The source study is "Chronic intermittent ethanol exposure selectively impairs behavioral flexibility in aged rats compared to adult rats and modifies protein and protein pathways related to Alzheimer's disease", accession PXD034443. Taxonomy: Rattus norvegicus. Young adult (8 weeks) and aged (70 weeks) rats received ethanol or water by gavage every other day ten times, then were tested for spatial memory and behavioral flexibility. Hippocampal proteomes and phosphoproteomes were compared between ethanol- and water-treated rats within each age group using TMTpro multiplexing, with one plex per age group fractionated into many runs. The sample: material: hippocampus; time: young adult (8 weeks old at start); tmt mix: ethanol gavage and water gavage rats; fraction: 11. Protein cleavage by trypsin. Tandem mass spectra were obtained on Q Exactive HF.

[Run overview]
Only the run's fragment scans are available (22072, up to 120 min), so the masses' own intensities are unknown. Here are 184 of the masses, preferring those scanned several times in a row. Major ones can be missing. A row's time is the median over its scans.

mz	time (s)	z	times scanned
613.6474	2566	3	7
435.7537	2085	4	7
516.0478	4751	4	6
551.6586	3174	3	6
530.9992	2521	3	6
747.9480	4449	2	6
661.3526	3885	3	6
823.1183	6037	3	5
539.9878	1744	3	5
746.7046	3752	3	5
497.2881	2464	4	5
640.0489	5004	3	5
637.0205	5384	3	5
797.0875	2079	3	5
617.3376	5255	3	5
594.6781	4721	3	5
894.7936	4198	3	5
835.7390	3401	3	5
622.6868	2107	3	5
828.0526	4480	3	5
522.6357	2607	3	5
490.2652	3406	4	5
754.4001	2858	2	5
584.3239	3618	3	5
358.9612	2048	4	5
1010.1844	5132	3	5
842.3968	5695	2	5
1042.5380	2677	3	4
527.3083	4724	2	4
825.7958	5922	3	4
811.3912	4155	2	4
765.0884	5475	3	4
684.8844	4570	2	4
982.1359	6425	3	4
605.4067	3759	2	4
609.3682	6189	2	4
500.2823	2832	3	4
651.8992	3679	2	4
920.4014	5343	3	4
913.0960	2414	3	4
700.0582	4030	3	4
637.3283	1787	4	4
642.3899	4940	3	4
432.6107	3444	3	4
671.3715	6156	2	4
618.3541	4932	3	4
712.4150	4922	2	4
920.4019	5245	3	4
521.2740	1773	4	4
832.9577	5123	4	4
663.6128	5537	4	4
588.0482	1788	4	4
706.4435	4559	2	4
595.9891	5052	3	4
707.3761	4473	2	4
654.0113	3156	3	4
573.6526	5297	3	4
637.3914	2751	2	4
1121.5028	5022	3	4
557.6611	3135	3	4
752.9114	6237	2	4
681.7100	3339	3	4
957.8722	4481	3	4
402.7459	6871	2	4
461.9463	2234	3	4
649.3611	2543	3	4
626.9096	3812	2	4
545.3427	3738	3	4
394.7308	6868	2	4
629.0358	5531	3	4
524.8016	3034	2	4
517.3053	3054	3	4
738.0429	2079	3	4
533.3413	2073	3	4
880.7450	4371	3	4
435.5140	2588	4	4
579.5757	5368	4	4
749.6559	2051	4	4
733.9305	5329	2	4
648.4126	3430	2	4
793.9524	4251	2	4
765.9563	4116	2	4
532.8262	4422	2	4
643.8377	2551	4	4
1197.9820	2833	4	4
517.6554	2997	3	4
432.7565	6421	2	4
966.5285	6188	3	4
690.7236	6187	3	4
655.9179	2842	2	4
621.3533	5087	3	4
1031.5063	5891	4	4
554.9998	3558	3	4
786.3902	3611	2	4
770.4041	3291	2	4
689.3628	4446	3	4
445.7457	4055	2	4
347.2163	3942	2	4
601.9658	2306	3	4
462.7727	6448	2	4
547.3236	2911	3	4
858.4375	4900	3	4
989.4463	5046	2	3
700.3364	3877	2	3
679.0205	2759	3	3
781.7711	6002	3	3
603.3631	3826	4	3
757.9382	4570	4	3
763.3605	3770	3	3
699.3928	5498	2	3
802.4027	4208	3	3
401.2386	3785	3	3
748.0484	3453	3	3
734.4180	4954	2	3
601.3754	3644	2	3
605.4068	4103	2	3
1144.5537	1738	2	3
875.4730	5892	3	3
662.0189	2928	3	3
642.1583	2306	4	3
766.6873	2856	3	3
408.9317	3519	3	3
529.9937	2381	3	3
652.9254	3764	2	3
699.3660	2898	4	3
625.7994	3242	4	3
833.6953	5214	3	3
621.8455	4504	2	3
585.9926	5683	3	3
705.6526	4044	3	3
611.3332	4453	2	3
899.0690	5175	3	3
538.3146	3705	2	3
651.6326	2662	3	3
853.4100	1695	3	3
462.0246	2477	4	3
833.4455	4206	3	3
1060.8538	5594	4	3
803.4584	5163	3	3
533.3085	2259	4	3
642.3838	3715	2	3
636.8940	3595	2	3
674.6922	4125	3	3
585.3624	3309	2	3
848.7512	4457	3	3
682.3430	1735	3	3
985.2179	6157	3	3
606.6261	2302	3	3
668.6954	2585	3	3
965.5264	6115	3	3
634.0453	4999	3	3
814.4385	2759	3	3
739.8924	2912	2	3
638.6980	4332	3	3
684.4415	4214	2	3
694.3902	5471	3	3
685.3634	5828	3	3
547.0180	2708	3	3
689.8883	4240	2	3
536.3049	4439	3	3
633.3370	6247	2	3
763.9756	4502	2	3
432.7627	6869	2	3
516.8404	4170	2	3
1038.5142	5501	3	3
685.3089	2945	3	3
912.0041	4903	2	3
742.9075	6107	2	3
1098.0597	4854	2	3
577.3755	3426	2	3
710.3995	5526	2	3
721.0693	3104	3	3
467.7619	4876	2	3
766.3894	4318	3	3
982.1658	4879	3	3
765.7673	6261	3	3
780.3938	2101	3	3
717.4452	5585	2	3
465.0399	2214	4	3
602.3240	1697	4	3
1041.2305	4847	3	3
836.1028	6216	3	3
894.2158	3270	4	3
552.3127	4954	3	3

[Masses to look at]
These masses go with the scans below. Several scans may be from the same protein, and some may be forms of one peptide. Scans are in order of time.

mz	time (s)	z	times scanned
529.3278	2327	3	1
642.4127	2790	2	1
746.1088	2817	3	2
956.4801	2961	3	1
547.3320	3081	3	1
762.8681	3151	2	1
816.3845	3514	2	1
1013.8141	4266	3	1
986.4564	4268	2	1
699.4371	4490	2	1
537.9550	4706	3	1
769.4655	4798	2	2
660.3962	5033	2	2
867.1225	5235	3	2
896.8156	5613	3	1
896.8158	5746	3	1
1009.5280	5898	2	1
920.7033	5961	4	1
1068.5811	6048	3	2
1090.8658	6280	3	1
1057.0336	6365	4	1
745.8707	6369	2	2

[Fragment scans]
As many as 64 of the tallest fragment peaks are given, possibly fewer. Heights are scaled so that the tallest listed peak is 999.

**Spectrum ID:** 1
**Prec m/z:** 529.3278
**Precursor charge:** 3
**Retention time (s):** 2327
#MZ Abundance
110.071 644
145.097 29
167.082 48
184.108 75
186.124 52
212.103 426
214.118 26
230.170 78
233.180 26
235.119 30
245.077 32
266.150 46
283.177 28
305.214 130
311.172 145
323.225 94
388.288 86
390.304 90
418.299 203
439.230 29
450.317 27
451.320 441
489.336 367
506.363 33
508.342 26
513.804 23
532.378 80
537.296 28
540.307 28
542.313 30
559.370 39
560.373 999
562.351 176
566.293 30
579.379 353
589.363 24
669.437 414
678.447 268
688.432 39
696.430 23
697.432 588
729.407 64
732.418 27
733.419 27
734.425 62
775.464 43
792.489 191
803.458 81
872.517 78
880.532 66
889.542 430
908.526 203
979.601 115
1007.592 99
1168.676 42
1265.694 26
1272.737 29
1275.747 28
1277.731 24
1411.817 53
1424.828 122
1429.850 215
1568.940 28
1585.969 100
Putative peptide: [+304.2071]-IAAHPNVQK[+304.2071]
Confidence in the match: 0.99
From: Utrophin (Utrn, G3V7L1)
What each peak is:
- y1, 451.320
- y2, 579.379
- y3, 678.447
- y4, 792.489
- y5, 889.542
- y6++, 513.804
- y8, 1168.676
- b1, 418.299
- b2, 489.336
- b3, 560.373
- b4, 697.432
- b6, 908.526
- b7, 1007.592
- y2-NH3, 562.351
- y4-NH3, 775.464
- y5-NH3, 872.517
- a1, 390.304
- a3, 532.378
- a4, 669.437
- a6, 880.532
- a7, 979.601
- parent, 1585.969
- internal-PN-CO, 184.108
- internal-NV-CO, 186.124
- internal-PN, 212.103
- internal-NV, 214.118
- internal-HP, 235.119
- internal-PNV, 311.172
- internal-PNVQ, 439.230
- Imm-H, 110.071
- whole tag, 305.214

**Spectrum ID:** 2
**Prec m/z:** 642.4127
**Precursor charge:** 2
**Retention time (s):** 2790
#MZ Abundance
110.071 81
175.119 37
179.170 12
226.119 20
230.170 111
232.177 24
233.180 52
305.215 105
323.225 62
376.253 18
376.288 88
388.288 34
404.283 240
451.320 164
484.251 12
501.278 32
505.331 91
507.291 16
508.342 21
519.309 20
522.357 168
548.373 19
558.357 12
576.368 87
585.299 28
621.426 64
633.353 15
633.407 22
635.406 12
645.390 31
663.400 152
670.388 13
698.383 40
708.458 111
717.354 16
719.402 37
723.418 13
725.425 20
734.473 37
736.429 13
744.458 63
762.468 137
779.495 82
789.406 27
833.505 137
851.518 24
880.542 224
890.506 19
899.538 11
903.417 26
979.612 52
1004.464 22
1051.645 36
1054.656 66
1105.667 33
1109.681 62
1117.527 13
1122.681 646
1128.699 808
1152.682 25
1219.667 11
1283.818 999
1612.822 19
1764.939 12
Putative peptide: [+304.2071]-VTASVAK[+304.2071]
Confidence in the match: 0.99
From: Mitochondrial antiviral-signaling protein (Mavs, Q66HG9)
What each peak is:
- y1, 451.320
- y2, 522.357
- y3, 621.426
- y4, 708.458
- y5, 779.495
- y6, 880.542
- b1, 404.283
- b2, 505.331
- b3, 576.368
- b4, 663.400
- b5, 762.468
- b6, 833.505
- b3-H2O, 558.357
- b4-H2O, 645.390
- b5-H2O, 744.458
- a1, 376.288
- a3, 548.373
- a4, 635.406
- a5, 734.473
- parent-H2O++, 633.407
- parent, 1283.818
- whole tag, 305.215

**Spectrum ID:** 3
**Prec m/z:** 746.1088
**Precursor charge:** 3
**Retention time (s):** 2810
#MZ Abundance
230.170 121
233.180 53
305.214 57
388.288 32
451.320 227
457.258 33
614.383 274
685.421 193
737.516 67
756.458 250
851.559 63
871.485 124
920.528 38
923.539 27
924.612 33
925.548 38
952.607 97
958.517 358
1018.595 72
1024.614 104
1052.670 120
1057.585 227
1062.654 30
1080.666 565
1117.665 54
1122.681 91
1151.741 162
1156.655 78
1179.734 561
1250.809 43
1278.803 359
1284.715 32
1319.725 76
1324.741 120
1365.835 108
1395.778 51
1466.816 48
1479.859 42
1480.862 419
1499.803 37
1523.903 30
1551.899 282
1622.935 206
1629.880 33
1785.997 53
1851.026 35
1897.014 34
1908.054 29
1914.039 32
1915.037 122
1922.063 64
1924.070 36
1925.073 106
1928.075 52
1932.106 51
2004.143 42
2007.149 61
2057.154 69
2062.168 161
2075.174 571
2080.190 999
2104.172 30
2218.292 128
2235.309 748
Putative peptide: [+304.2071]-K[+304.2071]NTQVVSDAAYK[+304.2071]
Confidence in the match: 0.99
From: Lasp-2 (Nebl, A6JM82)
What each peak is:
- y1, 451.320
- y2, 614.383
- y3, 685.421
- y4, 756.458
- y5, 871.485
- y6, 958.517
- y7, 1057.585
- y8, 1156.655
- y9, 1284.715
- y11, 1499.803
- b1, 737.516
- b2, 851.559
- b3, 952.607
- b4, 1080.666
- b5, 1179.734
- b6, 1278.803
- b7, 1365.835
- b8, 1480.862
- b9, 1551.899
- b10, 1622.935
- b11, 1785.997
- b4-H2O, 1062.654
- a3, 924.612
- a4, 1052.670
- a5, 1151.741
- a6, 1250.809
- a9, 1523.903
- whole tag, 305.214

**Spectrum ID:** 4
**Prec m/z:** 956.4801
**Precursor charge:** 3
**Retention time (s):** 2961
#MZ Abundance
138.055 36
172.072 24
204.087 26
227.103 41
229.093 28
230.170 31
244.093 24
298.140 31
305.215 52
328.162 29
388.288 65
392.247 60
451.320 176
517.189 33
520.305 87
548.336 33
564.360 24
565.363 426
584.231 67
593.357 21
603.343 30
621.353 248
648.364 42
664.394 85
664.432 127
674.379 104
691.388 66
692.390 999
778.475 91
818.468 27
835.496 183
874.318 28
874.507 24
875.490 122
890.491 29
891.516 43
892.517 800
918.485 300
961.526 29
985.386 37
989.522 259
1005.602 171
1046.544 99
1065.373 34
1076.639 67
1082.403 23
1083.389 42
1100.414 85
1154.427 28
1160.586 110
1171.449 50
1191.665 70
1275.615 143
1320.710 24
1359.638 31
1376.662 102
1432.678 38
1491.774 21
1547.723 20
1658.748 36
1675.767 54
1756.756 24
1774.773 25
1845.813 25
Putative peptide: [+304.2071]-SQTAPEAGNDTGNEDAIGGNVNK[+304.2071]
Confidence in the match: 0.99
From: RCG50473 (rCG_50473, A6JZ05)
What each peak is:
- y1, 451.320
- y2, 565.363
- y3, 664.432
- y4, 778.475
- y5, 835.496
- y6, 892.517
- y7, 1005.602
- y8, 1076.639
- y9, 1191.665
- y10, 1320.710
- y12, 1491.774
- b1, 392.247
- b2, 520.305
- b3, 621.353
- b4, 692.390
- b6, 918.485
- b7, 989.522
- b8, 1046.544
- b9, 1160.586
- b10, 1275.615
- b11, 1376.662
- b13, 1547.723
- y2-NH3, 548.336
- y5-NH3, 818.468
- y6-NH3, 875.490
- b3-H2O, 603.343
- b4-H2O, 674.379
- b11-NH3, 1359.638
- b14-H2O, 1658.748
- b15-NH3, 1774.773
- b16-NH3, 1845.813
- a3, 593.357
- a4, 664.394
- a6, 890.491
- a7, 961.526
- internal-GN, 172.072
- internal-PE, 227.103
- internal-GGN, 229.093
- internal-NE, 244.093
- internal-APE, 298.140
- internal-NVN, 328.162
- internal-PEAGND, 584.231
- whole tag, 305.215

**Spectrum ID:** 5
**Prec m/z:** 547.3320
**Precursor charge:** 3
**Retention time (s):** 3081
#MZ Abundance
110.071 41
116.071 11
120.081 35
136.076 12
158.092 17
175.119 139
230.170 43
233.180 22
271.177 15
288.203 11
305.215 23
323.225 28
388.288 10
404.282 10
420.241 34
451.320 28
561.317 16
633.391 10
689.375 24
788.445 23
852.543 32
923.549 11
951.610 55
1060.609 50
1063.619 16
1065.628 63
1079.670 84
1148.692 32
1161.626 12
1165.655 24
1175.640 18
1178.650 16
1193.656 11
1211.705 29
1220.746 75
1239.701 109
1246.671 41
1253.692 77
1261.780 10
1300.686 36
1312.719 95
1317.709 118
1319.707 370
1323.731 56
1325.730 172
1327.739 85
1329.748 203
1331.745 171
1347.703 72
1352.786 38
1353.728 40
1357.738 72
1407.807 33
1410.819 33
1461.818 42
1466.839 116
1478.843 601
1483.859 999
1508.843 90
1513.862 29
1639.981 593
Putative peptide: [+304.2071]-DK[+304.2071]VQC[+57.0215]ILR
Confidence in the match: 0.90
From: GTPase activating protein and VPS9 domains 1 (Gapvd1, A0A8I5Y674)
What each peak is:
- y1, 175.119
- y2, 288.203
- y4, 561.317
- y5, 689.375
- y6, 788.445
- y7, 1220.746
- b1, 420.241
- b2, 852.543
- b3, 951.610
- b4, 1079.670
- b5, 1239.701
- b6, 1352.786
- y1-NH3, 158.092
- y2-NH3, 271.177
- a5, 1211.705
- parent, 1639.981
- whole tag, 305.215

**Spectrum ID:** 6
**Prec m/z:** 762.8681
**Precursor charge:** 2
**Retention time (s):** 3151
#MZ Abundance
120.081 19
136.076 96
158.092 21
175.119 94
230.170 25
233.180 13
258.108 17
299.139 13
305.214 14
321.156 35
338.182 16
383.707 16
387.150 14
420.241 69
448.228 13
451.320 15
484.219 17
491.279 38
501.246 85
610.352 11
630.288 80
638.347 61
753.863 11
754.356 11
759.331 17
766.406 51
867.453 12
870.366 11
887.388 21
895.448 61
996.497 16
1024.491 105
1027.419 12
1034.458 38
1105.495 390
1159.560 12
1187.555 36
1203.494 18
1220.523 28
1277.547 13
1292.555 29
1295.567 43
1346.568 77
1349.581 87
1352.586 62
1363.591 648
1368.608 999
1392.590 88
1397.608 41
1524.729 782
Putative peptide: [+304.2071]-DAFQEEYYR
Confidence in the match: 0.99
From: 1-acyl-sn-glycerol-3-phosphate acyltransferase delta (Agpat4, Q924S1)
What each peak is:
- y1, 175.119
- y2, 338.182
- y3, 501.246
- y4, 630.288
- y5, 759.331
- y6, 887.388
- y7, 1034.458
- y8, 1105.495
- b1, 420.241
- b2, 491.279
- b3, 638.347
- b4, 766.406
- b5, 895.448
- b6, 1024.491
- b7, 1187.555
- y1-NH3, 158.092
- y2-NH3, 321.156
- y3-NH3, 484.219
- y6-NH3, 870.366
- a3, 610.352
- a5, 867.453
- a6, 996.497
- a7, 1159.560
- parent-H2O++, 753.863
- parent-NH3++, 754.356
- parent, 1524.729
- internal-QEE, 387.150
- Imm-F, 120.081
- Imm-Y, 136.076
- whole tag, 305.214

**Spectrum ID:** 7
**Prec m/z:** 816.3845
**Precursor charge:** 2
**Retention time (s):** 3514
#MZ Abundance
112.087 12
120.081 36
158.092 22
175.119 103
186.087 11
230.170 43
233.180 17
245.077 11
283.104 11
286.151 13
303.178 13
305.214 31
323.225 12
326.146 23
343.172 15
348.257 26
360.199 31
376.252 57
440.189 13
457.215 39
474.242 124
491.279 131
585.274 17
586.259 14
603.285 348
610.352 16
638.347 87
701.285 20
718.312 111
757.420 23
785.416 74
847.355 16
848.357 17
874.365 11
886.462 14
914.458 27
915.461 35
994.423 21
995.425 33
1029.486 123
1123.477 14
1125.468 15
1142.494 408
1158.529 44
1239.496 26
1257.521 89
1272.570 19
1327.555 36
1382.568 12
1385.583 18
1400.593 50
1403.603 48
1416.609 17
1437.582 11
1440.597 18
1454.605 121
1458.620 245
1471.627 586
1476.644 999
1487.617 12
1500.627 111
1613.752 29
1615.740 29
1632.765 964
Putative peptide: [+304.2071]-ADFFEDENGQR
Confidence in the match: 0.99
From: Fatty acid CoA ligase Acsl3 (Acsl3, Q63151)
What each peak is:
- y1, 175.119
- y2, 303.178
- y3, 360.199
- y4, 474.242
- y5, 603.285
- y6, 718.312
- y7, 847.355
- y8, 994.423
- b1, 376.252
- b2, 491.279
- b3, 638.347
- b4, 785.416
- b5, 914.458
- b6, 1029.486
- b7, 1158.529
- b8, 1272.570
- y1-NH3, 158.092
- y2-NH3, 286.151
- y3-NH3, 343.172
- y4-NH3, 457.215
- y5-H2O, 585.274
- y5-NH3, 586.259
- y6-NH3, 701.285
- y9-H2O, 1123.477
- y10-NH3, 1239.496
- a1, 348.257
- a3, 610.352
- a4, 757.420
- a5, 886.462
- Imm-R-NH3, 112.087
- Imm-F, 120.081
- whole tag, 305.214
- y7 isotope, 848.357

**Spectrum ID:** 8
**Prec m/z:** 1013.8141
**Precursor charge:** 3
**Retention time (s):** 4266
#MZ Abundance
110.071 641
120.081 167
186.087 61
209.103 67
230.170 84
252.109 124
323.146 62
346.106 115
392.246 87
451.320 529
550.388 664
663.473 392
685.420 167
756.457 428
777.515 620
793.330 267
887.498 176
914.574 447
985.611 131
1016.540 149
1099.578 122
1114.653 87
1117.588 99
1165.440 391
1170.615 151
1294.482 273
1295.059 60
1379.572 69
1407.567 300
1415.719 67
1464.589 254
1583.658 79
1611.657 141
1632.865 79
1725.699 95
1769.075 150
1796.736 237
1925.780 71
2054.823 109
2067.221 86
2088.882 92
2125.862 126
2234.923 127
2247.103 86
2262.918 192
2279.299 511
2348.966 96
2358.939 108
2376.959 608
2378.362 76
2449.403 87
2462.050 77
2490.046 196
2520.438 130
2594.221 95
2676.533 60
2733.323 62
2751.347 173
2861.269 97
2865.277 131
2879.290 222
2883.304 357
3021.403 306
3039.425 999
Putative peptide: [+42.0106]-MDGYQRPC[+57.0215]DEIGFNAEEAHNIVK[+304.2071]
Confidence in the match: 0.99
From: Dynein light chain Tctex-type 3 (Dynlt3, Q5XI90)
What each peak is:
- y1, 451.320
- y2, 550.388
- y3, 663.473
- y4, 777.515
- y5, 914.574
- y6, 985.611
- y7, 1114.653
- y12, 1632.865
- y17, 2247.103
- y21, 2751.347
- b3, 346.106
- b6, 793.330
- b9, 1165.440
- b10, 1294.482
- b11, 1407.567
- b12, 1464.589
- b13, 1611.657
- b14, 1725.699
- b15, 1796.736
- b16, 1925.780
- b17, 2054.823
- b18, 2125.862
- b19, 2262.918
- b20, 2376.959
- b21, 2490.046
- b22++, 1295.059
- y21-H2O, 2733.323
- b20-H2O, 2358.939
- a11, 1379.572
- a13, 1583.658
- a19, 2234.923
- a20, 2348.966
- a21, 2462.050
- parent, 3039.425
- internal-NA, 186.087
- internal-AH, 209.103
- internal-HN, 252.109
- internal-AHN, 323.146
- Imm-H, 110.071
- Imm-F, 120.081

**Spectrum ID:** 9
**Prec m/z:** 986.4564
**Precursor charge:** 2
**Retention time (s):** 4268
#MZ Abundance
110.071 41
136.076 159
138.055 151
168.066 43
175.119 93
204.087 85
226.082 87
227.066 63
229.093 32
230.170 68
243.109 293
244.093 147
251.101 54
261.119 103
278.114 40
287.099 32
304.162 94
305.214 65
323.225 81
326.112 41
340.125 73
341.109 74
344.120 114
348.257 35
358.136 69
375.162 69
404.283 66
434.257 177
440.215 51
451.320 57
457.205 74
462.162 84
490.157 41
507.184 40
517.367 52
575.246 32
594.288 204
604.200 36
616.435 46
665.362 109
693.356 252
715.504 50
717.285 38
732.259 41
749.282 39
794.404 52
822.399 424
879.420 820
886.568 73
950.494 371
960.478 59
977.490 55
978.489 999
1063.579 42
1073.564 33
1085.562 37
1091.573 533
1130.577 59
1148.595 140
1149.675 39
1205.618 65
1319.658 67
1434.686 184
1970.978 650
Putative peptide: [+304.2071]-EC[+57.0215]VEGVLGGNDYNQN
Confidence in the match: 0.99
From: Dynein light chain Tctex-type 3 (Dynlt3, Q5XI90)
What each peak is:
- y2, 261.119
- y3, 375.162
- b1, 434.257
- b2, 594.288
- b3, 693.356
- b4, 822.399
- b5, 879.420
- b6, 978.489
- b7, 1091.573
- b8, 1148.595
- b9, 1205.618
- b10, 1319.658
- b11, 1434.686
- y2-H2O, 243.109
- y2-NH3, 244.093
- y3-NH3, 358.136
- y6-H2O, 749.282
- b6-H2O, 960.478
- b7-H2O, 1073.564
- b8-H2O, 1130.577
- a3, 665.362
- a4, 794.404
- a6, 950.494
- a7, 1063.579
- internal-GGN, 229.093
- internal-YN, 278.114
- internal-GND, 287.099
- internal-GGND, 344.120
- internal-NDYN, 507.184
- Imm-Y, 136.076
- whole tag, 305.214

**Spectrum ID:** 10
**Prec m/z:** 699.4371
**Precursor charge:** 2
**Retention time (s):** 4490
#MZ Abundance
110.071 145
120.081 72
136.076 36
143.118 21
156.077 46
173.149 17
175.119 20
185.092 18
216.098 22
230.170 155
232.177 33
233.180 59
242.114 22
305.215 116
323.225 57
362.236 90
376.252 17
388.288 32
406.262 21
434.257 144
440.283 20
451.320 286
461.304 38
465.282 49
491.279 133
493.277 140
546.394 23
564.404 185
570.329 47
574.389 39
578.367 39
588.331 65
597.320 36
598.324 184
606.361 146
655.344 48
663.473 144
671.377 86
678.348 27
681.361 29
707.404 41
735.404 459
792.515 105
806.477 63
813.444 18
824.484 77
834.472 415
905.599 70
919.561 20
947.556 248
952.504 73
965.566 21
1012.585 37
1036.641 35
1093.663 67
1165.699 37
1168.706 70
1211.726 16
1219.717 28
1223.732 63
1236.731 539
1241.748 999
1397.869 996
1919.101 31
Putative peptide: [+304.2071]-GMLEVIK[+304.2071]
Confidence in the match: 0.99
From: N-acylneuraminate-9-phosphatase (Nanp, Q5M969)
What each peak is:
- y1, 451.320
- y2, 564.404
- y3, 663.473
- y4, 792.515
- y5, 905.599
- y6, 1036.641
- b1, 362.236
- b2, 493.277
- b3, 606.361
- b4, 735.404
- b5, 834.472
- b6, 947.556
- y2-H2O, 546.394
- a2, 465.282
- a3, 578.367
- a4, 707.404
- a5, 806.477
- a6, 919.561
- parent, 1397.869
- whole tag, 305.215

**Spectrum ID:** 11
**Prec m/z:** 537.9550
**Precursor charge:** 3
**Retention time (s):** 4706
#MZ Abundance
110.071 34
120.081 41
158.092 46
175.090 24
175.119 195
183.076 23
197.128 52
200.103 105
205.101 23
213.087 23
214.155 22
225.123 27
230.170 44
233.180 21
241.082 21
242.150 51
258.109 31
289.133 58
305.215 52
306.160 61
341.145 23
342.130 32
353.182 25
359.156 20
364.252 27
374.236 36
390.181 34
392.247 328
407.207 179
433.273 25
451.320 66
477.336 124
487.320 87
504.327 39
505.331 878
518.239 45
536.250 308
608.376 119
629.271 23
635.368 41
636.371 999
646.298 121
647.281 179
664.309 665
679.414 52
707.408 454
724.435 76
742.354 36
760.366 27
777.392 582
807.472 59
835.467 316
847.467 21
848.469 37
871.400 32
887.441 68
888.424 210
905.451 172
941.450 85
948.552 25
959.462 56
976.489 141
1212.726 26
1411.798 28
Putative peptide: [+304.2071]-SLMAQLQETMR
Confidence in the match: 0.99
From: GTPase activating protein and VPS9 domains 1 (Gapvd1, A0A8I5Y674)
What each peak is:
- y1, 175.119
- y2, 306.160
- y3, 407.207
- y4, 536.250
- y5, 664.309
- y6, 777.392
- y7, 905.451
- y8, 976.489
- b1, 392.247
- b2, 505.331
- b3, 636.371
- b4, 707.408
- b5, 835.467
- b6, 948.552
- y1-NH3, 158.092
- y2-NH3, 289.133
- y3-NH3, 390.181
- y4-H2O, 518.239
- y5-H2O, 646.298
- y5-NH3, 647.281
- y6-NH3, 760.366
- y7-H2O, 887.441
- y7-NH3, 888.424
- y8-NH3, 959.462
- b2-H2O, 487.320
- a1, 364.252
- a2, 477.336
- a3, 608.376
- a4, 679.414
- a5, 807.472
- internal-AQ, 200.103
- internal-QL-CO, 214.155
- internal-QL, 242.150
- internal-QE, 258.109
- internal-QET-H2O, 341.145
- internal-QET, 359.156
- whole tag, 305.215

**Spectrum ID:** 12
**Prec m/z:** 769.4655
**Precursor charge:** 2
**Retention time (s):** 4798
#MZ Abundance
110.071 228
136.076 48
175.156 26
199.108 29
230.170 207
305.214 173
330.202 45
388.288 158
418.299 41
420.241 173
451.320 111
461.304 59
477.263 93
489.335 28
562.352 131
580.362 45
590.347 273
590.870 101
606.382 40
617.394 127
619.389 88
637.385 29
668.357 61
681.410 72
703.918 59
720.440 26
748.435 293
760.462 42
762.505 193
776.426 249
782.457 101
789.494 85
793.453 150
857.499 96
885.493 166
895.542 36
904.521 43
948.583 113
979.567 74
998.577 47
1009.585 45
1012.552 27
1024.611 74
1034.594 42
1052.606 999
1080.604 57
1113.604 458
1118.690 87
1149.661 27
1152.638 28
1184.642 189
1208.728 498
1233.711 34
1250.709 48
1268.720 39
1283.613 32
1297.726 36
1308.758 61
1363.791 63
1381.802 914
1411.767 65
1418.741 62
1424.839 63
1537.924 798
Putative peptide: [+304.2071]-DGIWK[+304.2071]PTL
Confidence in the match: 0.99
From: Actin-related protein 2/3 complex subunit 1A (Arpc1a, Q99PD4)
What each peak is:
- y3, 330.202
- y4, 762.505
- y5, 948.583
- y7, 1118.690
- b1, 420.241
- b2, 477.263
- b3, 590.347
- b4, 776.426
- b5, 1208.728
- b7++, 703.918
- a3, 562.352
- a4, 748.435
- parent-H2O++, 760.462
- parent, 1537.924
- internal-GIWK[+304.2071], 789.494
- whole tag, 305.214

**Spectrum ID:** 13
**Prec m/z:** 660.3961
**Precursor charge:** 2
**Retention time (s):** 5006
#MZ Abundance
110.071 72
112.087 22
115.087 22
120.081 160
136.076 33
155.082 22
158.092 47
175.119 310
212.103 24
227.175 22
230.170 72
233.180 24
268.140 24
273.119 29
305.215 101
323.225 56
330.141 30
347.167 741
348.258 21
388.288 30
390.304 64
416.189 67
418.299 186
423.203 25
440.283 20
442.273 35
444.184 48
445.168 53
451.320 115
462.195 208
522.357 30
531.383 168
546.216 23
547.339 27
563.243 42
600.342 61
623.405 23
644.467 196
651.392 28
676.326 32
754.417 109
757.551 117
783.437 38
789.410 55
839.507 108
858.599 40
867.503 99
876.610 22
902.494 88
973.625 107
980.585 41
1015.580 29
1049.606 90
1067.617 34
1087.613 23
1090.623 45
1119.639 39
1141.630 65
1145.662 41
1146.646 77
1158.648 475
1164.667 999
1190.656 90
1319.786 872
Putative peptide: [+304.2071]-LLLLTN[+0.9840]GDR
Confidence in the match: 0.99
From: N-acylneuraminate-9-phosphatase (Nanp, Q5M969)
What each peak is:
- y1, 175.119
- y3, 347.167
- y4, 462.195
- y5, 563.243
- y6, 676.326
- y7, 789.410
- y8, 902.494
- b1, 418.299
- b2, 531.383
- b3, 644.467
- b4, 757.551
- b5, 858.599
- b6, 973.625
- y1-NH3, 158.092
- y2-NH3, 273.119
- y3-NH3, 330.141
- y4-H2O, 444.184
- y4-NH3, 445.168
- y5-NH3, 546.216
- a1, 390.304
- parent-H2O++, 651.392
- parent, 1319.786
- Imm-R-NH3, 112.087
- whole tag, 305.215

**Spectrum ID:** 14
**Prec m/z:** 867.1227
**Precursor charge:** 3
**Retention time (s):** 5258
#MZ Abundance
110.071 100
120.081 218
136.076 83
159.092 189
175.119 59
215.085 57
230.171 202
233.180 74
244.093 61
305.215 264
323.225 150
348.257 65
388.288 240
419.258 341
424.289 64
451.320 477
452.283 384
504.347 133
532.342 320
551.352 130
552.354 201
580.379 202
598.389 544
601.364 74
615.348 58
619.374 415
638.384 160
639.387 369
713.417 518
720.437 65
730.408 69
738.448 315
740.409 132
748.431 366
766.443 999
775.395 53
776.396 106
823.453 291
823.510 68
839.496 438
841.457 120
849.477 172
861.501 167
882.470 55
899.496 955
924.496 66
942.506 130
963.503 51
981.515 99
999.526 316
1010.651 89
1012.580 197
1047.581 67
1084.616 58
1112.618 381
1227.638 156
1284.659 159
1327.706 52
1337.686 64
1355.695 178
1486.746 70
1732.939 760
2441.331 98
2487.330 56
Putative peptide: K[+304.2071]FC[+57.0215]TTGIDGAMTIWDFK[+304.2071]
Confidence in the match: 0.99
From: Actin-related protein 2/3 complex subunit 1A (Arpc1a, Q99PD4)
What each peak is:
- y1, 451.320
- y2, 598.389
- y3, 713.417
- y4, 899.496
- y5, 1012.580
- b2, 580.379
- b3, 740.409
- b4, 841.457
- b5, 942.506
- b6, 999.526
- b7, 1112.618
- b8, 1227.638
- b9, 1284.659
- b10, 1355.695
- b11, 1486.746
- y4-NH3, 882.470
- b4-H2O, 823.453
- b5-H2O, 924.496
- b6-H2O, 981.515
- b10-H2O, 1337.686
- a7, 1084.616
- a10, 1327.706
- internal-DGA, 244.093
- Imm-F, 120.081
- Imm-W, 159.092
- whole tag, 305.215

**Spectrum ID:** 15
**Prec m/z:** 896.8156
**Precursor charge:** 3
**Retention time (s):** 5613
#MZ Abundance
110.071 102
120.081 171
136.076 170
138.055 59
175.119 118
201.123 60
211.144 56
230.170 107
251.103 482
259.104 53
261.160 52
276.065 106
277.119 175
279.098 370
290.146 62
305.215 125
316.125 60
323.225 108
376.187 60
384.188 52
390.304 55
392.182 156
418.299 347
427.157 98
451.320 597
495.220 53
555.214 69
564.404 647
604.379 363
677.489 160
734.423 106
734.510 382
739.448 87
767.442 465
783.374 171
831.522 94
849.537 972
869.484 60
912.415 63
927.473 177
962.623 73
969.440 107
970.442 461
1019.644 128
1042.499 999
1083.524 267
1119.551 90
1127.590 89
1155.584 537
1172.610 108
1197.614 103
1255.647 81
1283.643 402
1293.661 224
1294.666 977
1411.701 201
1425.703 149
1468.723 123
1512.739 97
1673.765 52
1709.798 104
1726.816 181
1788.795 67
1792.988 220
Putative peptide: [+304.2071]-LWYC[+57.0215]DLQQGSNGIN[+0.9840]GILK[+304.2071]
Confidence in the match: 0.99
From: Prolyl endopeptidase (Prep, O70196)
What each peak is:
- y1, 451.320
- y2, 564.404
- y3, 677.489
- y4, 734.510
- y5, 849.537
- y6, 962.623
- y7, 1019.644
- b1, 418.299
- b2, 604.379
- b3, 767.442
- b4, 927.473
- b5, 1042.499
- b6, 1155.584
- b7, 1283.643
- b8, 1411.701
- b9, 1468.723
- b12, 1726.816
- b12-NH3, 1709.798
- a1, 390.304
- a3, 739.448
- a6, 1127.590
- a7, 1255.647
- internal-GSN, 259.104
- internal-C[+57.0215]D, 276.065
- internal-GSNG, 316.125
- Imm-Y, 136.076
- whole tag, 305.215

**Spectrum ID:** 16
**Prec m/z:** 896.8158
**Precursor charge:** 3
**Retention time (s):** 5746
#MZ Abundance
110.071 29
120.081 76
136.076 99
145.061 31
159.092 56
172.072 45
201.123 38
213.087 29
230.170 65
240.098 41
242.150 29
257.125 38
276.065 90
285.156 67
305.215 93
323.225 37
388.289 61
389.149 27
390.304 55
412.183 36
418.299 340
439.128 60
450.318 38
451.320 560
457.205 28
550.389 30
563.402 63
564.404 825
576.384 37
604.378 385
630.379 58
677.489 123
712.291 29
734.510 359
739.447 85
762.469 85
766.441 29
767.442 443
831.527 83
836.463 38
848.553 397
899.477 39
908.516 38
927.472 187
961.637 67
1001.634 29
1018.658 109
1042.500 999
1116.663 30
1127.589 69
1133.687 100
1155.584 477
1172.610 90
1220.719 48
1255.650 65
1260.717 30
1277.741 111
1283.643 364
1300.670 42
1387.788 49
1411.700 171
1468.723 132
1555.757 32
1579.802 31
Same precursor as scan 15, but 2 min later. A modification may sit on another residue here, which would move the fragments between the two sites. The peaks in common include scan 15's b6, b7, b8, b9, y1, y2, y3 and y4.
Putative peptide: [+304.2071]-LWYC[+57.0215]DLQQGSN[+0.9840]GINGILK[+304.2071]
Confidence in the match: 0.99
From: Prolyl endopeptidase (Prep, O70196)
What each peak is:
- y1, 451.320
- y2, 564.404
- y3, 677.489
- y4, 734.510
- y5, 848.553
- y6, 961.637
- y7, 1018.658
- y8, 1133.687
- y9, 1220.719
- y10, 1277.741
- b1, 418.299
- b2, 604.378
- b3, 767.442
- b4, 927.472
- b5, 1042.500
- b6, 1155.584
- b7, 1283.643
- b8, 1411.700
- b9, 1468.723
- b10, 1555.757
- y5-NH3, 831.527
- y7-NH3, 1001.634
- y8-NH3, 1116.663
- y10-NH3, 1260.717
- y11-H2O, 1387.788
- a1, 390.304
- a2, 576.384
- a3, 739.447
- a4, 899.477
- a6, 1127.589
- a7, 1255.650
- internal-GS, 145.061
- internal-NG, 172.072
- internal-LQ, 242.150
- internal-QQ, 257.125
- internal-C[+57.0215]D, 276.065
- internal-GIN, 285.156
- internal-C[+57.0215]DL, 389.149
- internal-YC[+57.0215]D, 439.128
- Imm-Y, 136.076
- Imm-W, 159.092
- whole tag, 305.215

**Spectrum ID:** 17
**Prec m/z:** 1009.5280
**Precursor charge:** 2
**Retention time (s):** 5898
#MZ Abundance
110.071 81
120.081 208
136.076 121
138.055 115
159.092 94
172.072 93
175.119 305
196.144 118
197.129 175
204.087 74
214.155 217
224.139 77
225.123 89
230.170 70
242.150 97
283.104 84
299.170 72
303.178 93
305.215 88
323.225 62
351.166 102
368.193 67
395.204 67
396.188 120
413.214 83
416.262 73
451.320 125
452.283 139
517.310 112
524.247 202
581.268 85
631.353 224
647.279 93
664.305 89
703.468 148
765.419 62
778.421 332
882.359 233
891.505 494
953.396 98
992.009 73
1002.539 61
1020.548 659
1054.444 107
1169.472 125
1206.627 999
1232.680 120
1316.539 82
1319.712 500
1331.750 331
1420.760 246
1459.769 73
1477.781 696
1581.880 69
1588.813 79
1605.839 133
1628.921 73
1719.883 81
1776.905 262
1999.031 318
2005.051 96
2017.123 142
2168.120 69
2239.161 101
Putative peptide: QLGNQGTLWELFNTLQR
Confidence in the match: 0.99
From: Mitochondrial antiviral-signaling protein (Mavs, Q66HG9)
What each peak is:
- y1, 175.119
- y2, 303.178
- y3, 416.262
- y4, 517.310
- y5, 631.353
- y6, 778.421
- y7, 891.505
- y8, 1020.548
- y9, 1206.627
- y10, 1319.712
- y11, 1420.760
- y12, 1477.781
- y13, 1605.839
- y14, 1719.883
- y15, 1776.905
- b2, 242.150
- b3, 299.170
- b4, 413.214
- y8-H2O, 1002.539
- y12-H2O, 1459.769
- y13-NH3, 1588.813
- b2-H2O, 224.139
- b2-NH3, 225.123
- b4-H2O, 395.204
- b4-NH3, 396.188
- b5-NH3, 524.247
- b6-NH3, 581.268
- a2, 214.155
- internal-GN, 172.072
- Imm-F, 120.081
- Imm-W, 159.092

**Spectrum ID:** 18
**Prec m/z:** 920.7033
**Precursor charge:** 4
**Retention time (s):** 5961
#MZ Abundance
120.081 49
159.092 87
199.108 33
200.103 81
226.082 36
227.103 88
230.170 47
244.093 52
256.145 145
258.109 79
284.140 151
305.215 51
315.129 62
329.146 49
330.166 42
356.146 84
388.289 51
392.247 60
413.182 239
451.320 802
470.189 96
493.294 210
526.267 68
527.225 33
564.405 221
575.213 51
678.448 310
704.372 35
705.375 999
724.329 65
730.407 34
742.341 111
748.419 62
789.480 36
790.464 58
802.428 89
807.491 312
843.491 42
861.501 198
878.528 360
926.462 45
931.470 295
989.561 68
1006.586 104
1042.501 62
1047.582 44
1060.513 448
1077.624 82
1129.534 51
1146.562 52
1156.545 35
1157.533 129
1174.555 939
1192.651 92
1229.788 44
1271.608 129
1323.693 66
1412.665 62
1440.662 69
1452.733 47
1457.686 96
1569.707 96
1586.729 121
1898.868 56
Putative peptide: [+304.2071]-STPDPEENPWELTDLAQEMDAQAENIK[+304.2071]
Confidence in the match: 0.99
From: Utrophin (Utrn, G3V7L1)
What each peak is:
- y1, 451.320
- y2, 564.405
- y3, 678.448
- y4, 807.491
- y5, 878.528
- y6, 1006.586
- y7, 1077.624
- y8, 1192.651
- y9, 1323.693
- y10, 1452.733
- b1, 392.247
- b2, 493.294
- b4, 705.375
- b5, 802.428
- b6, 931.470
- b7, 1060.513
- b8, 1174.555
- b9, 1271.608
- b10, 1457.686
- b11, 1586.729
- y4-H2O, 789.480
- y4-NH3, 790.464
- y5-NH3, 861.501
- y6-NH3, 989.561
- b7-H2O, 1042.501
- b8-H2O, 1156.545
- b8-NH3, 1157.533
- b10-NH3, 1440.662
- b11-NH3, 1569.707
- b14-NH3, 1898.868
- a8, 1146.562
- internal-TP, 199.108
- internal-AQ, 200.103
- internal-EN-H2O, 226.082
- internal-PE, 227.103
- internal-EN, 244.093
- internal-PW-CO, 256.145
- internal-QE, 258.109
- internal-PW, 284.140
- internal-DAQ, 315.129
- internal-AQE, 329.146
- internal-LTD, 330.166
- internal-PEE, 356.146
- internal-PWE, 413.182
- internal-PEEN, 470.189
- internal-PWEL, 526.267
- internal-ENPW, 527.225
- internal-PWELTD, 742.341
- Imm-W, 159.092
- whole tag, 305.215

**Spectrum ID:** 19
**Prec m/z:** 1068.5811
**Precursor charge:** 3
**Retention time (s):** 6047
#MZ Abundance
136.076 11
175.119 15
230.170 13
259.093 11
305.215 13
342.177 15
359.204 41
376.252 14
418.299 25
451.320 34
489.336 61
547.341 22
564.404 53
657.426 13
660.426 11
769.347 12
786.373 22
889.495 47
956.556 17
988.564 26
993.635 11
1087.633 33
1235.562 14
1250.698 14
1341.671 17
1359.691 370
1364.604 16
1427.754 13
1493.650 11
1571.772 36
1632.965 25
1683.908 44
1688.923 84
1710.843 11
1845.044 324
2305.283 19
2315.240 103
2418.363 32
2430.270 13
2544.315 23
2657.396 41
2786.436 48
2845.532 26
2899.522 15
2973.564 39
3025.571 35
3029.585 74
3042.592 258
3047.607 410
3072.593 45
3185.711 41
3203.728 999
Putative peptide: [+304.2071]-LELNDVVYLIRPDPLSYLPNSEPSR
Confidence in the match: 0.99
From: Potassium channel subfamily T member 2 (Kcnt2, Q6UVM4)
What each peak is:
- y1, 175.119
- y3, 359.204
- y7, 786.373
- y12, 1359.691
- y14, 1571.772
- y20, 2315.240
- y21, 2430.270
- y22, 2544.315
- y23, 2657.396
- y24, 2786.436
- b1, 418.299
- b2, 547.341
- b3, 660.426
- b5, 889.495
- b6, 988.564
- b7, 1087.633
- b8, 1250.698
- b11, 1632.965
- b13, 1845.044
- b17, 2305.283
- b18, 2418.363
- b22, 2845.532
- y3-NH3, 342.177
- y7-NH3, 769.347
- y12-H2O, 1341.671
- y15-NH3, 1710.843
- parent, 3203.728
- Imm-Y, 136.076
- whole tag, 305.215

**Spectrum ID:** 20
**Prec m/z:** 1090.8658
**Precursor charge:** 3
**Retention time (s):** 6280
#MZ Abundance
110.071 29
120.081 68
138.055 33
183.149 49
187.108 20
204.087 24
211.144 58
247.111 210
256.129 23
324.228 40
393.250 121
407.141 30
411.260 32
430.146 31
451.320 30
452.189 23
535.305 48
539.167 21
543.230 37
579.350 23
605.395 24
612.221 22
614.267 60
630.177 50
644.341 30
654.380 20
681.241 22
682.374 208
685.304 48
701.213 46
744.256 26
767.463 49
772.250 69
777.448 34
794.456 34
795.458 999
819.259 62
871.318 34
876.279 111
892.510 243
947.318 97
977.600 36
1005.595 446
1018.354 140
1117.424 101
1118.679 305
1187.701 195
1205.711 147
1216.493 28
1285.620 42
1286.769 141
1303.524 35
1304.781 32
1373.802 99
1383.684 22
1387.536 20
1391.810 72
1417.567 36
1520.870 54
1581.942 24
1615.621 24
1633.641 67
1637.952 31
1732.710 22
Putative peptide: [+304.2071]-TEFLPLLSVSFVSENSVVAAGHDC[+57.0215]C[+57.0215]PM
Confidence in the match: 0.99
From: Actin-related protein 2/3 complex subunit 1A (Arpc1a, Q99PD4)
What each peak is:
- y2, 247.111
- y3, 407.141
- y6, 819.259
- y7, 876.279
- y8, 947.318
- y9, 1018.354
- y10, 1117.424
- y11, 1216.493
- y12, 1303.524
- y13, 1417.567
- y15, 1633.641
- y16, 1732.710
- b2, 535.305
- b3, 682.374
- b4, 795.458
- b5, 892.510
- b6, 1005.595
- b7, 1118.679
- b8, 1205.711
- b9, 1304.781
- b10, 1391.810
- b12, 1637.952
- y15-H2O, 1615.621
- b4-H2O, 777.448
- b8-H2O, 1187.701
- b9-H2O, 1286.769
- b10-H2O, 1373.802
- b11-H2O, 1520.870
- a3, 654.380
- a4, 767.463
- a6, 977.600
- internal-LP-CO, 183.149
- internal-SV, 187.108
- internal-LP, 211.144
- internal-LPL, 324.228
- internal-PLLS, 411.260
- Imm-H, 110.071
- Imm-F, 120.081

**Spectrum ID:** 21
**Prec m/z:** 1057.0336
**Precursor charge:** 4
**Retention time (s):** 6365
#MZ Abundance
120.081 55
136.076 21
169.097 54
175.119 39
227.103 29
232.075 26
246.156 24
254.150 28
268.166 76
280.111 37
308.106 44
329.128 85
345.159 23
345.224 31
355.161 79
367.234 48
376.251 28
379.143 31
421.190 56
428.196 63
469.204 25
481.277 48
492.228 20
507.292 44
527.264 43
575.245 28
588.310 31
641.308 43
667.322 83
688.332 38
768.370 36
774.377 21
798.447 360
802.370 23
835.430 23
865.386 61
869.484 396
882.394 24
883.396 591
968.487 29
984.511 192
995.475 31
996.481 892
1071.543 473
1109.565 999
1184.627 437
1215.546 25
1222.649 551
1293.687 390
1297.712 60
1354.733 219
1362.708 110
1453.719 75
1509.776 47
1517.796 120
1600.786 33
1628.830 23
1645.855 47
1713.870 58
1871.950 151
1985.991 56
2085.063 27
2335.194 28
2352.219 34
Putative peptide: [+304.2071]-AMC[+57.0215]TDLLLAC[+57.0215]FIC[+57.0215]PAVVNPEQYGIISDAPINEVAR
Confidence in the match: 0.99
From: GTPase activating protein and VPS9 domains 1 (Gapvd1, A0A8I5Y674)
What each peak is:
- y1, 175.119
- y2, 246.156
- y3, 345.224
- y5, 588.310
- y7, 798.447
- y8, 869.484
- y9, 984.511
- y10, 1071.543
- y11, 1184.627
- y12, 1297.712
- y13, 1354.733
- y14, 1517.796
- y15, 1645.855
- y17, 1871.950
- y18, 1985.991
- y19, 2085.063
- y22, 2352.219
- b1, 376.251
- b2, 507.292
- b3, 667.322
- b4, 768.370
- b5, 883.396
- b6, 996.481
- b7, 1109.565
- b8, 1222.649
- b9, 1293.687
- b10, 1453.719
- b11, 1600.786
- b12, 1713.870
- y10-H2O++, 527.264
- y15-NH3, 1628.830
- y22-NH3, 2335.194
- b5-H2O, 865.386
- a6, 968.487
- internal-PA, 169.097
- internal-PE, 227.103
- internal-AC[+57.0215], 232.075
- internal-PAV, 268.166
- internal-C[+57.0215]F-CO, 280.111
- internal-C[+57.0215]F, 308.106
- internal-C[+57.0215]PA, 329.128
- internal-LAC[+57.0215], 345.159
- internal-PEQ, 355.161
- internal-PAVV, 367.234
- internal-AC[+57.0215]F, 379.143
- internal-C[+57.0215]FI, 421.190
- internal-C[+57.0215]PAV, 428.196
- internal-NPEQ, 469.204
- internal-PAVVN, 481.277
- internal-LAC[+57.0215]F, 492.228
- internal-PEQYG, 575.245
- internal-PEQYGI, 688.332
- Imm-F, 120.081
- Imm-Y, 136.076

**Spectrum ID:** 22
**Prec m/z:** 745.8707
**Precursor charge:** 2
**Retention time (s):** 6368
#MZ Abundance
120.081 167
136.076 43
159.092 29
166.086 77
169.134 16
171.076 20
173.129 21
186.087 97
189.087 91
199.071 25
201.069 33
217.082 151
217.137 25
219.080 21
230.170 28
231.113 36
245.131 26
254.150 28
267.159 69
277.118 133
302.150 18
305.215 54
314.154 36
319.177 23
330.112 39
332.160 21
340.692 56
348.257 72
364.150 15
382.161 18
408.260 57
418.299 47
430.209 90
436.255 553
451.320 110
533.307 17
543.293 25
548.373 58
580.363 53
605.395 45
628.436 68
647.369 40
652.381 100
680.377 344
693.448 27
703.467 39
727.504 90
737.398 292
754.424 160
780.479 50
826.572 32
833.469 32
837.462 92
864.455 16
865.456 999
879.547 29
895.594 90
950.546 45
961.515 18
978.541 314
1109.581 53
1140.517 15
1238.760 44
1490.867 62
Putative peptide: [+304.2071]-MPFGQLMSEF
Confidence in the match: 0.99
From: Actin-related protein 2/3 complex subunit 1A (Arpc1a, Q99PD4)
What each peak is:
- y1, 166.086
- y3, 382.161
- b1, 436.255
- b2, 533.307
- b3, 680.377
- b4, 737.398
- b5, 865.456
- b6, 978.541
- b7, 1109.581
- y2-H2O, 277.118
- y3-H2O, 364.150
- b6-NH3, 961.515
- a1, 408.260
- a3, 652.381
- a5, 837.462
- a6, 950.546
- internal-GQ, 186.087
- internal-SE-CO, 189.087
- internal-SE-H2O, 199.071
- internal-MS-H2O, 201.069
- internal-SE, 217.082
- internal-MS, 219.080
- internal-PF, 245.131
- internal-PFG, 302.150
- internal-PFGQ, 430.209
- internal-PFGQL, 543.293
- Imm-F, 120.081
- whole tag, 305.215

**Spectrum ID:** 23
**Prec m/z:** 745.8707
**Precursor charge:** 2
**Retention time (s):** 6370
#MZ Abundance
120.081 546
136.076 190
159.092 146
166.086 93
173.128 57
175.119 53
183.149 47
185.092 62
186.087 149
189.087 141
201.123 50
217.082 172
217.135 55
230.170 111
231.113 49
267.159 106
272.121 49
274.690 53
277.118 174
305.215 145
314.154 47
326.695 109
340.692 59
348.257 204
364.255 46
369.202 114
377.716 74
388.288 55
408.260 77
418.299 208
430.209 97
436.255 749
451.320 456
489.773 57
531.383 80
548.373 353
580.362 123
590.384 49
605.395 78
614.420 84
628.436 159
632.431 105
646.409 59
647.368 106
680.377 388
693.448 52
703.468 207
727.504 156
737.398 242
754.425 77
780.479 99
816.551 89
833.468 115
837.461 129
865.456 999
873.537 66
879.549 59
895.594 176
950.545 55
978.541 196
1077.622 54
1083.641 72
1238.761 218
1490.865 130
Same precursor as scan 22 and at about the same time. Recurring here: that scan's b1, b3, b4, b5, b6 and y1.
Putative peptide: [+304.2071]-MPFGQLMSEF
Confidence in the match: 0.99
From: Actin-related protein 2/3 complex subunit 1A (Arpc1a, Q99PD4)
What each peak is:
- y1, 166.086
- b1, 436.255
- b3, 680.377
- b4, 737.398
- b5, 865.456
- b6, 978.541
- y2-H2O, 277.118
- a1, 408.260
- a5, 837.461
- a6, 950.545
- internal-PFGQ, 430.209
- Imm-F, 120.081
- whole tag, 305.215

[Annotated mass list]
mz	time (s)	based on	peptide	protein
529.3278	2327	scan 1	[+304.2071]-IAAHPNVQK[+304.2071]	Utrn
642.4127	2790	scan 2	[+304.2071]-VTASVAK[+304.2071]	Mavs
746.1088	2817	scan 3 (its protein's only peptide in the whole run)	[+304.2071]-K[+304.2071]NTQVVSDAAYK[+304.2071]	Nebl (rests on one peptide)
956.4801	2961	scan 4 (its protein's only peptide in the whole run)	[+304.2071]-SQTAPEAGNDTGNEDAIGGNVNK[+304.2071]	RCG50473 (A6JZ05) (rests on one peptide)
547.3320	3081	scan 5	[+304.2071]-DK[+304.2071]VQC[+57.0215]ILR	Gapvd1
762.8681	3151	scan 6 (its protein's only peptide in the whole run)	[+304.2071]-DAFQEEYYR	Agpat4 (rests on one peptide)
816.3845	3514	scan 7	[+304.2071]-ADFFEDENGQR	Acsl3
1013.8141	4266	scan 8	[+42.0106]-MDGYQRPC[+57.0215]DEIGFNAEEAHNIVK[+304.2071]	Dynlt3
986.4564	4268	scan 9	[+304.2071]-EC[+57.0215]VEGVLGGNDYNQN	Dynlt3
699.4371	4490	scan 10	[+304.2071]-GMLEVIK[+304.2071]	Nanp
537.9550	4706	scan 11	[+304.2071]-SLMAQLQETMR	Gapvd1
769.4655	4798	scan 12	[+304.2071]-DGIWK[+304.2071]PTL	Arpc1a
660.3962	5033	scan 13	[+304.2071]-LLLLTN[+0.9840]GDR	Nanp
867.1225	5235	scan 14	K[+304.2071]FC[+57.0215]TTGIDGAMTIWDFK[+304.2071]	Arpc1a
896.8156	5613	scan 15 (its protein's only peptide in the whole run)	[+304.2071]-LWYC[+57.0215]DLQQGSNGIN[+0.9840]GILK[+304.2071]	Prep (rests on one peptide)
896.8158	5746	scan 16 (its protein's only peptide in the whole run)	[+304.2071]-LWYC[+57.0215]DLQQGSN[+0.9840]GINGILK[+304.2071]	Prep (rests on one peptide)
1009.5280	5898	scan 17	QLGNQGTLWELFNTLQR	Mavs
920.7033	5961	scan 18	[+304.2071]-STPDPEENPWELTDLAQEMDAQAENIK[+304.2071]	Utrn
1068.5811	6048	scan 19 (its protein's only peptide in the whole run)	[+304.2071]-LELNDVVYLIRPDPLSYLPNSEPSR	Kcnt2 (rests on one peptide)
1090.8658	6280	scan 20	[+304.2071]-TEFLPLLSVSFVSENSVVAAGHDC[+57.0215]C[+57.0215]PM	Arpc1a
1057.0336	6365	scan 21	[+304.2071]-AMC[+57.0215]TDLLLAC[+57.0215]FIC[+57.0215]PAVVNPEQYGIISDAPINEVAR	Gapvd1
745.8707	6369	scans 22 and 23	[+304.2071]-MPFGQLMSEF	Arpc1a

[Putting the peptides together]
- Scans 1 and 18: 2 peptides of Utrophin (Utrn, G3V7L1). These scans cover residues 2101-2127 and 2187-2195 of its 3419 residues.
- Scans 2 and 17: 2 peptides of Mitochondrial antiviral-signaling protein (Mavs, Q66HG9). These scans cover residues 48-64 and 343-349 of its 507 residues.
- Scans 5, 11 and 21: 3 peptides of GTPase activating protein and VPS9 domains 1 (Gapvd1, A0A8I5Y674). These scans cover residues 304-338, 1155-1165 and 1371-1378 of its 1457 residues.
- Scans 8 and 9: 2 peptides of Dynein light chain Tctex-type 3 (Dynlt3, Q5XI90). These scans cover residues 1-38 of its 116 residues.
- Scans 10 and 13: 2 peptides of N-acylneuraminate-9-phosphatase (Nanp, Q5M969). These scans cover residues 27-33 and 127-135 of its 248 residues.
- Scans 12, 14, 20, 22 and 23: 4 peptides of Actin-related protein 2/3 complex subunit 1A (Arpc1a, Q99PD4). These scans cover residues 83-90, 189-198, 244-270 and 342-358 of its 370 residues.